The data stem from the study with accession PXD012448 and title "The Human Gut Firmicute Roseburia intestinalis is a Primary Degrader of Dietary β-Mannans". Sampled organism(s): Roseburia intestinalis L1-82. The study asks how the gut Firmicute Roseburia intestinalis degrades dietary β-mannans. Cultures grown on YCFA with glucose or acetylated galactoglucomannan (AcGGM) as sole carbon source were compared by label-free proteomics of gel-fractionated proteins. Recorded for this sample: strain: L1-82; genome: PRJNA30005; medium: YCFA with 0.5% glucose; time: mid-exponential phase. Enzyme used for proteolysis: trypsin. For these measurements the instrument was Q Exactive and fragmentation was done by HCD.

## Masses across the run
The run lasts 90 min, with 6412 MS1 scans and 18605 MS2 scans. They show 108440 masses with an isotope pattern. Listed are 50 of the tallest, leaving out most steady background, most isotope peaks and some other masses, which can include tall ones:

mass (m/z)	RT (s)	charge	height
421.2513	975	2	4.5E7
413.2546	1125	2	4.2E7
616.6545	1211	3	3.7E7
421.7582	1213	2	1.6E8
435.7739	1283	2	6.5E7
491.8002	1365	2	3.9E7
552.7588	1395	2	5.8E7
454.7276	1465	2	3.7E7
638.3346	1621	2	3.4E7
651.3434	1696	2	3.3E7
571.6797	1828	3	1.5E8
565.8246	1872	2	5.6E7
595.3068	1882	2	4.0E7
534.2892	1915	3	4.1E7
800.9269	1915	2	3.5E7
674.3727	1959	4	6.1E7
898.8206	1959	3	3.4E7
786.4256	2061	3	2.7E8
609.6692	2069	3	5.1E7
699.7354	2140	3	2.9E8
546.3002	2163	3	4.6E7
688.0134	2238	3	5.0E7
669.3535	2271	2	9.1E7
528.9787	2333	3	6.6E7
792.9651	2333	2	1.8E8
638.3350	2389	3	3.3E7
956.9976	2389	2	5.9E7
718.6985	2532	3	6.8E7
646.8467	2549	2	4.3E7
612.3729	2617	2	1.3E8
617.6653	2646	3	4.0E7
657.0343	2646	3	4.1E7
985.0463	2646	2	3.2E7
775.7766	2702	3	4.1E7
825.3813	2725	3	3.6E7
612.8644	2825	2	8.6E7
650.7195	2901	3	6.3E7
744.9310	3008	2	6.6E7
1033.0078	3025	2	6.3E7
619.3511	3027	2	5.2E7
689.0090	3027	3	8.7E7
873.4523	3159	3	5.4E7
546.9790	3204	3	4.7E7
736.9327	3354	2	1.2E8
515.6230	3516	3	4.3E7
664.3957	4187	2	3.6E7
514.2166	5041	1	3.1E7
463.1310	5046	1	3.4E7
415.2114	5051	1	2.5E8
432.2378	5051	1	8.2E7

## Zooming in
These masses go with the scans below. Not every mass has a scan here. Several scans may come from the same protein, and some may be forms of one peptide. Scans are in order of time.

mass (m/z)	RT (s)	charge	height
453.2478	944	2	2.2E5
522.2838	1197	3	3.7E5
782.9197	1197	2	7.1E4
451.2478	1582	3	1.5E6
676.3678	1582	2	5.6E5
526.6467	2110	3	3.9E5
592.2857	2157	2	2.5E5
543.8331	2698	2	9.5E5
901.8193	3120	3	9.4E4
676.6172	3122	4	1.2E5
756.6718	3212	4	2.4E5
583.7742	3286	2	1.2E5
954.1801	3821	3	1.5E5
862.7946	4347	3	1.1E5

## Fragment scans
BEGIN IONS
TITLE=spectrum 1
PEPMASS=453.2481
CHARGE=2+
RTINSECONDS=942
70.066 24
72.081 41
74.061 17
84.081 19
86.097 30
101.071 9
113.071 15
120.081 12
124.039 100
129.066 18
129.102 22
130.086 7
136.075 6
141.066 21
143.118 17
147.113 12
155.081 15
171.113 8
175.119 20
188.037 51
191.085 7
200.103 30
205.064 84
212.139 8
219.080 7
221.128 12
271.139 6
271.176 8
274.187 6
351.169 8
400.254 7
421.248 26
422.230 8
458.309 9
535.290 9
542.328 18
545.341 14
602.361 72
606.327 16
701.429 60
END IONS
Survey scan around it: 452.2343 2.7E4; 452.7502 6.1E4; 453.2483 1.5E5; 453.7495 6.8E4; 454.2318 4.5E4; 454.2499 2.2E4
Ion assignments:
205.06 → b2
602.36 → y6
701.43 → y7
72.08 → imm V
86.10 → imm L/I
421.25 → precursor-CH4SO++
141.07 → b2-CH4SO
175.12 → y1
545.34 → y5
458.31 → y4
274.19 → y2
Best candidate: GM[Oxidation]VGSAIVR
Conf.: high
Source protein: GDP-L-fucose synthase (fcl, C7G786)

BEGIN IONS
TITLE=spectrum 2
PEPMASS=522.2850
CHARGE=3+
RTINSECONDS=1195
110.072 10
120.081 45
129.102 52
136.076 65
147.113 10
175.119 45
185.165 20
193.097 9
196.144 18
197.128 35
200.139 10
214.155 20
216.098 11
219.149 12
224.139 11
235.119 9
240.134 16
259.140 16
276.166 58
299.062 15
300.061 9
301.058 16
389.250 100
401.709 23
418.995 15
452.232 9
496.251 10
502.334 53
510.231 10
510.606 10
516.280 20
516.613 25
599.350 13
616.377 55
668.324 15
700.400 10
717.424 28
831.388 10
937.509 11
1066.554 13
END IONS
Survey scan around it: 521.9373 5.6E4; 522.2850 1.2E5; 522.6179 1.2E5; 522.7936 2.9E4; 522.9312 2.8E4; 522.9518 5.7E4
Ion assignments:
389.25 → y3
136.08 → imm Y
276.17 → y2
616.38 → y5
502.33 → y4
175.12 → y1
717.42 → y6
516.61 → precursor-H2O+++ isotope
516.28 → precursor-H2O+++
214.16 → a2
259.14 → y2-NH3
668.32 → b6-NH3
599.35 → y5-NH3
1066.55 → y9
216.10 → int(TN)
937.51 → y8
224.14 → b2-H2O
700.40 → y6-NH3
831.39 → b7-NH3
Best candidate: QLEKEGYTNIITR
Conf.: high
Source protein: GDP-L-fucose synthase (fcl, C7G786)

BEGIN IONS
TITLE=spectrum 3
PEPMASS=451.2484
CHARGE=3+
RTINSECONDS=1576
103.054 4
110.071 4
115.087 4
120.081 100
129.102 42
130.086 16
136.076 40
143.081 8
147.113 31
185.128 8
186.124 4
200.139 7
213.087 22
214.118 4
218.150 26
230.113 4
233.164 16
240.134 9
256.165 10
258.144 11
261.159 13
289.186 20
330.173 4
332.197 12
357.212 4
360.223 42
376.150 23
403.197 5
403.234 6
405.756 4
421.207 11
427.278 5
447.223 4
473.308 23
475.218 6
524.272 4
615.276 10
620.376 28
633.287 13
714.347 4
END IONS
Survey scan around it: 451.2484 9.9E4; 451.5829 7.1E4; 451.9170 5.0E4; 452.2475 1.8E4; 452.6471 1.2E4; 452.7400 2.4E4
Ion assignments:
120.08 → imm F
129.10 → y1-H2O
360.22 → y4
136.08 → imm Y
147.11 → y1
620.38 → y6
218.15 → y2
376.15 → int(PDY)
473.31 → y5
213.09 → int(PD)
289.19 → y3
233.16 → int(FL-CO)
130.09 → y1-NH3
261.16 → int(FL)
633.29 → b5
332.20 → int(FLA)
258.14 → b2
256.17 → int(LAA)
615.28 → b5-H2O
240.13 → b2-H2O
185.13 → int(LA)
143.08 → int(AA)
200.14 → y2-H2O
475.22 → int(PDYV)
403.23 → int(FLAA)
115.09 → int(AA-CO)
214.12 → int(AAA)
714.35 → b6-H2O
Best candidate: EKPDYVFLAAAK
Conf.: high
Source protein: GDP-L-fucose synthase (fcl, C7G786)

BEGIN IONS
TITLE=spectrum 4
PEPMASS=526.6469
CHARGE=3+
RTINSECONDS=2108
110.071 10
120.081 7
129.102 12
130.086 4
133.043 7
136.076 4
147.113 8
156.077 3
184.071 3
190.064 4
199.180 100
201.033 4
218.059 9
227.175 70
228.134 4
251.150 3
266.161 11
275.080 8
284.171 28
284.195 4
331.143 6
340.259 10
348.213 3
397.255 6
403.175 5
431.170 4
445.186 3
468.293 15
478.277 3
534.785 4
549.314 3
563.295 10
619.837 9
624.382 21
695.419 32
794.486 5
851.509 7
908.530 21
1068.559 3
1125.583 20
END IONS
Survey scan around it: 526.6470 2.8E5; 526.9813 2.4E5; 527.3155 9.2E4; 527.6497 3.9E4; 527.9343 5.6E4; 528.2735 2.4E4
Ion assignments:
199.18 → a2
227.18 → b2
695.42 → y7
284.17 → y2
908.53 → y10
624.38 → y6
1125.58 → y12
468.29 → y4
129.10 → y1-H2O
266.16 → y2-H2O
340.26 → b3
110.07 → imm H
563.30 → y12++
218.06 → int(GC[Carbamidomethyl])
619.84 → y13++
147.11 → y1
275.08 → int(GC[Carbamidomethyl]G)
851.51 → y9
133.04 → imm C(cam)
397.26 → y3
331.14 → int(IGC[Carbamidomethyl])
794.49 → y8
534.79 → y11++
130.09 → y1-NH3
284.20 → int(IIG)
190.06 → int(GC[Carbamidomethyl]-CO)
228.13 → int(GVA)
348.21 → y7++
1068.56 → y11
251.15 → int(IH)
Best candidate: LLIIGC[Carbamidomethyl]GGVAGVAIHK
Conf.: high
Source protein: Carboxynorspermidine synthase (LYS1, C7GAJ7)

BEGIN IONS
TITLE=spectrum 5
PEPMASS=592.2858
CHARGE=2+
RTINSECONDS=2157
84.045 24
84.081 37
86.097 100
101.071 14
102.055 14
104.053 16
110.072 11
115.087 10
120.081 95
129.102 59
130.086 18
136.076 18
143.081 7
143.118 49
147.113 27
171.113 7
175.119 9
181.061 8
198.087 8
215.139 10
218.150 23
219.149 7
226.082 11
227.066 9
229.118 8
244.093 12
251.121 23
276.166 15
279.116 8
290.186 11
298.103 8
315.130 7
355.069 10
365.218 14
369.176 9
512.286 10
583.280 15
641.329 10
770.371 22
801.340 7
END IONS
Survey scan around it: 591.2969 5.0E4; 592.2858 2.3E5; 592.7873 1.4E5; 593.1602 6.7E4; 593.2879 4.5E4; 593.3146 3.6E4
Ion assignments:
120.08 → imm F
129.10 → y1-H2O
84.08 → imm K-NH3
147.11 → y1
84.05 → imm E-H2O
218.15 → y2
770.37 → y6
130.09 → y1-NH3
583.28 → precursor-H2O++
101.07 → a1
365.22 → y3
102.06 → imm E
244.09 → b2
226.08 → b2-H2O
512.29 → y4
641.33 → y5
227.07 → b2-NH3
298.10 → b3-NH3
801.34 → b7-H2O
315.13 → b3
Best candidate: QDAVEEFFAK
Conf.: high
Source protein: GDP-L-fucose synthase (fcl, C7G786)

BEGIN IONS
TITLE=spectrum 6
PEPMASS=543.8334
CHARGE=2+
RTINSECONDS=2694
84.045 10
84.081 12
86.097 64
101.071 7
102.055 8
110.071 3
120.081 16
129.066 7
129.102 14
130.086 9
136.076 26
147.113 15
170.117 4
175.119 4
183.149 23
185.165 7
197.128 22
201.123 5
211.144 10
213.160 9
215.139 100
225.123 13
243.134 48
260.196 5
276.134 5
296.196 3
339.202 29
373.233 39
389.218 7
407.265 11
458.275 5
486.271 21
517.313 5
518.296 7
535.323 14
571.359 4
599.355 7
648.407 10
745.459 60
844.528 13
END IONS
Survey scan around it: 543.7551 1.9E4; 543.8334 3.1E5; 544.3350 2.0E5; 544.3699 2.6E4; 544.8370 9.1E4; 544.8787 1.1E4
Ion assignments:
215.14 → a2
86.10 → imm L/I
745.46 → y6
243.13 → b2
373.23 → y6++
339.20 → int(PIQ)
183.15 → int(PI-CO)
197.13 → int(VP)
486.27 → int(PIQF)
120.08 → imm F
147.11 → y1
129.10 → y1-H2O
535.32 → y4
844.53 → y7
225.12 → b2-H2O
84.08 → imm K-NH3
407.27 → y3
211.14 → int(PI)
648.41 → y5
84.05 → imm E-H2O
130.09 → y1-NH3
213.16 → int(IV)
102.06 → a1
101.07 → imm Q
518.30 → y4-NH3
389.22 → int(IQF)
185.17 → int(IV-CO)
599.36 → int(PIQFL)
260.20 → y2
276.13 → int(QF)
517.31 → y4-H2O
Best candidate: EIVPIQFLK
Conf.: high
Source protein: Carboxynorspermidine synthase (LYS1, C7GAJ7)

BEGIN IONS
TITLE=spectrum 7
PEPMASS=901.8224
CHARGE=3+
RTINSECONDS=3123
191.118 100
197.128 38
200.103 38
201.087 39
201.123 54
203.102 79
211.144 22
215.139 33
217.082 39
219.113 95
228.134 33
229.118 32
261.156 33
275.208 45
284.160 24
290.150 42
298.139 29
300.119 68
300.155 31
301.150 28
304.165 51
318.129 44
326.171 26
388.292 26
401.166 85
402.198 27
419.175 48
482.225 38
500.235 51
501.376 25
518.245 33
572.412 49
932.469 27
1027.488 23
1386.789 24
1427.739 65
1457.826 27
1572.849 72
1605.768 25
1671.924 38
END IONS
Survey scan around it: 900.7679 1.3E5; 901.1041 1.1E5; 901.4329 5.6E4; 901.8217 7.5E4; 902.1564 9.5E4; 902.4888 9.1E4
Ion assignments:
401.17 → b4-H2O
203.10 → b2
1572.85 → y14
300.12 → b3-H2O
201.12 → int(TV)
500.24 → b5-H2O
572.41 → y5
419.18 → b4
275.21 → y2
318.13 → b3
217.08 → int(TD)
200.10 → int(AQ)
1671.92 → y15
197.13 → int(IT-H2O)
228.13 → int(QV)
215.14 → int(IT)
518.25 → b5
301.15 → int(TAQ)
1457.83 → y13
402.20 → int(TTAQ)
388.29 → y3
501.38 → y4
1386.79 → y12
Best candidate: TTDTVITTAQVDADNTEELIALIKK
Conf.: high
Source protein: Carboxynorspermidine synthase (LYS1, C7GAJ7)

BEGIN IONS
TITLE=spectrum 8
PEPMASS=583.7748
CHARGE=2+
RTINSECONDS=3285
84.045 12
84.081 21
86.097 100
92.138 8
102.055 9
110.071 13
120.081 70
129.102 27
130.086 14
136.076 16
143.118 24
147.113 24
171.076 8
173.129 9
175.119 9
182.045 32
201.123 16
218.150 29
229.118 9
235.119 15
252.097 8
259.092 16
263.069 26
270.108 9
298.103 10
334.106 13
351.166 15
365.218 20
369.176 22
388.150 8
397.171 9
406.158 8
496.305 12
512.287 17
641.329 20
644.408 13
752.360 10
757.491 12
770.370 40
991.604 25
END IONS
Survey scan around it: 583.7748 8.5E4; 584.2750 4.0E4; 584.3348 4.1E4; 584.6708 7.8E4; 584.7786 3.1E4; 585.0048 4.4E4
Against scan 5, this peptide measures about 17.02 Da lighter. Recurring here: that scan's y1, y2, y3, y4, y5 and y6. Moved by the same mass: that scan's b3 to 298.10.
Ion assignments:
120.08 → imm F
770.37 → y6
218.15 → y2
129.10 → y1-H2O
147.11 → y1
369.18 → a4
84.08 → imm K-NH3
365.22 → y3
641.33 → y5
512.29 → y4
201.12 → y2-NH3
130.09 → y1-NH3
84.05 → a1
752.36 → y6-H2O
298.10 → b3
397.17 → b4
270.11 → a3
102.06 → imm E
406.16 → int(EEF)
388.15 → int(EEF-H2O)
Best candidate: [Gln->pyro-Glu]-QDAVEEFFAK
Conf.: high
Source protein: GDP-L-fucose synthase (fcl, C7G786)
Apparently also in the isolation window: DM[Oxidation]ALSILPHLLITAAR [z=3] - y1 175.12, b2 263.07, b3 334.11, y6 644.41, y7 757.49, y9 991.60

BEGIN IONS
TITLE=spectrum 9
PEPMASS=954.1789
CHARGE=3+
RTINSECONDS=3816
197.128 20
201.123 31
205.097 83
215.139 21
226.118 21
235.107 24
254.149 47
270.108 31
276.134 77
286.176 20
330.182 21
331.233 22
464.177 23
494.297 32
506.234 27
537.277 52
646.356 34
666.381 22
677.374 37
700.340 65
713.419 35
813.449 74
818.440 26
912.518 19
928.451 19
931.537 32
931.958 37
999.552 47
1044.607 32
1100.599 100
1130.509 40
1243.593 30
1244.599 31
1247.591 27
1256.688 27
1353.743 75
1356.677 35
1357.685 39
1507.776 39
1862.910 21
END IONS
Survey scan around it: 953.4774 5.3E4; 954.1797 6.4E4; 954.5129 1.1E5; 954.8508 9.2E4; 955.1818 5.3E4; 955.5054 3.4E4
Ion assignments:
1100.60 → y10
205.10 → int(GF)
1353.74 → y13
813.45 → y7
999.55 → y9
254.15 → int(PGV)
1507.78 → b15
677.37 → y13++
646.36 → b6
1044.61 → b10
494.30 → y4
270.11 → int(DPG)
201.12 → int(VT)
1256.69 → y12
818.44 → b8
235.11 → int(AY)
331.23 → y3
666.38 → y6
215.14 → int(IT)
197.13 → int(IT-H2O)
286.18 → int(ITA)
912.52 → y8
Best candidate: FKEAGITALLGSGFDPGVTSVFTAYALK
Conf.: high
Source protein: Carboxynorspermidine synthase (LYS1, C7GAJ7)

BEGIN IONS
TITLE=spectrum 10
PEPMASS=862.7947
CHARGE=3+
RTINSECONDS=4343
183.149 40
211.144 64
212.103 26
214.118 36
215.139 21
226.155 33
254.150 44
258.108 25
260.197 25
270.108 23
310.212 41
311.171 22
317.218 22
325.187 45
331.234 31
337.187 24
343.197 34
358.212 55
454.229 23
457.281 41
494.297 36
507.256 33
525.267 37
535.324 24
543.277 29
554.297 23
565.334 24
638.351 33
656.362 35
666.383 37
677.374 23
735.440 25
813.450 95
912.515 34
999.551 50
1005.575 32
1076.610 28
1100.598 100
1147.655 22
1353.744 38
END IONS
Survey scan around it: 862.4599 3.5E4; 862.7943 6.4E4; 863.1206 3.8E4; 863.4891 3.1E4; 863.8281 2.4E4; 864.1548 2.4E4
Ion assignments:
1100.60 → y10
813.45 → y7
999.55 → y9
254.15 → int(PGV)
1353.74 → y13
525.27 → b6-H2O
666.38 → y6
494.30 → y4
656.36 → b7
343.20 → int(AGIT)
912.52 → y8
638.35 → b7-H2O
331.23 → y3
543.28 → b6
260.20 → y2
258.11 → b3
565.33 → y5
677.37 → y13++
270.11 → int(DPG)
454.23 → b5-H2O
215.14 → int(IT)
Best candidate: EAGITALLGSGFDPGVTSVFTAYALK with an M+1 precursor
Conf.: high
Source protein: Carboxynorspermidine synthase (LYS1, C7GAJ7)

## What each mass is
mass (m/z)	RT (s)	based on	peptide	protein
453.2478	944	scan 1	GM[Oxidation]VGSAIVR	fcl
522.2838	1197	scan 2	QLEKEGYTNIITR	fcl
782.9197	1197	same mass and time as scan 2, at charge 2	QLEKEGYTNIITR	fcl
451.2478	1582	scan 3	EKPDYVFLAAAK	fcl
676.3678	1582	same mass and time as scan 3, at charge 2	EKPDYVFLAAAK	fcl
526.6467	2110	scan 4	LLIIGC[Carbamidomethyl]GGVAGVAIHK	LYS1
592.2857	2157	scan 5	QDAVEEFFAK	fcl
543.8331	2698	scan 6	EIVPIQFLK	LYS1
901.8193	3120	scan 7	TTDTVITTAQVDADNTEELIALIKK	LYS1
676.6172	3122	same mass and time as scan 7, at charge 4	TTDTVITTAQVDADNTEELIALIKK	LYS1
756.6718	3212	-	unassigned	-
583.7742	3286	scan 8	[Gln->pyro-Glu]-QDAVEEFFAK	fcl
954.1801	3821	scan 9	FKEAGITALLGSGFDPGVTSVFTAYALK	LYS1
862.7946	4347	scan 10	EAGITALLGSGFDPGVTSVFTAYALK with an M+1 precursor	LYS1

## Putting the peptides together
- Scans 1, 2, 3, 5 and 8: 4 peptides of GDP-L-fucose synthase (fcl, C7G786). These scans cover residues 19-40 and 50-71 of its 318 residues.
- Scans 4, 6, 7, 9 and 10: 5 peptides of Carboxynorspermidine synthase (LYS1, C7GAJ7). These scans cover residues 4-19, 50-74, 148-175 and 300-308 of its 419 residues.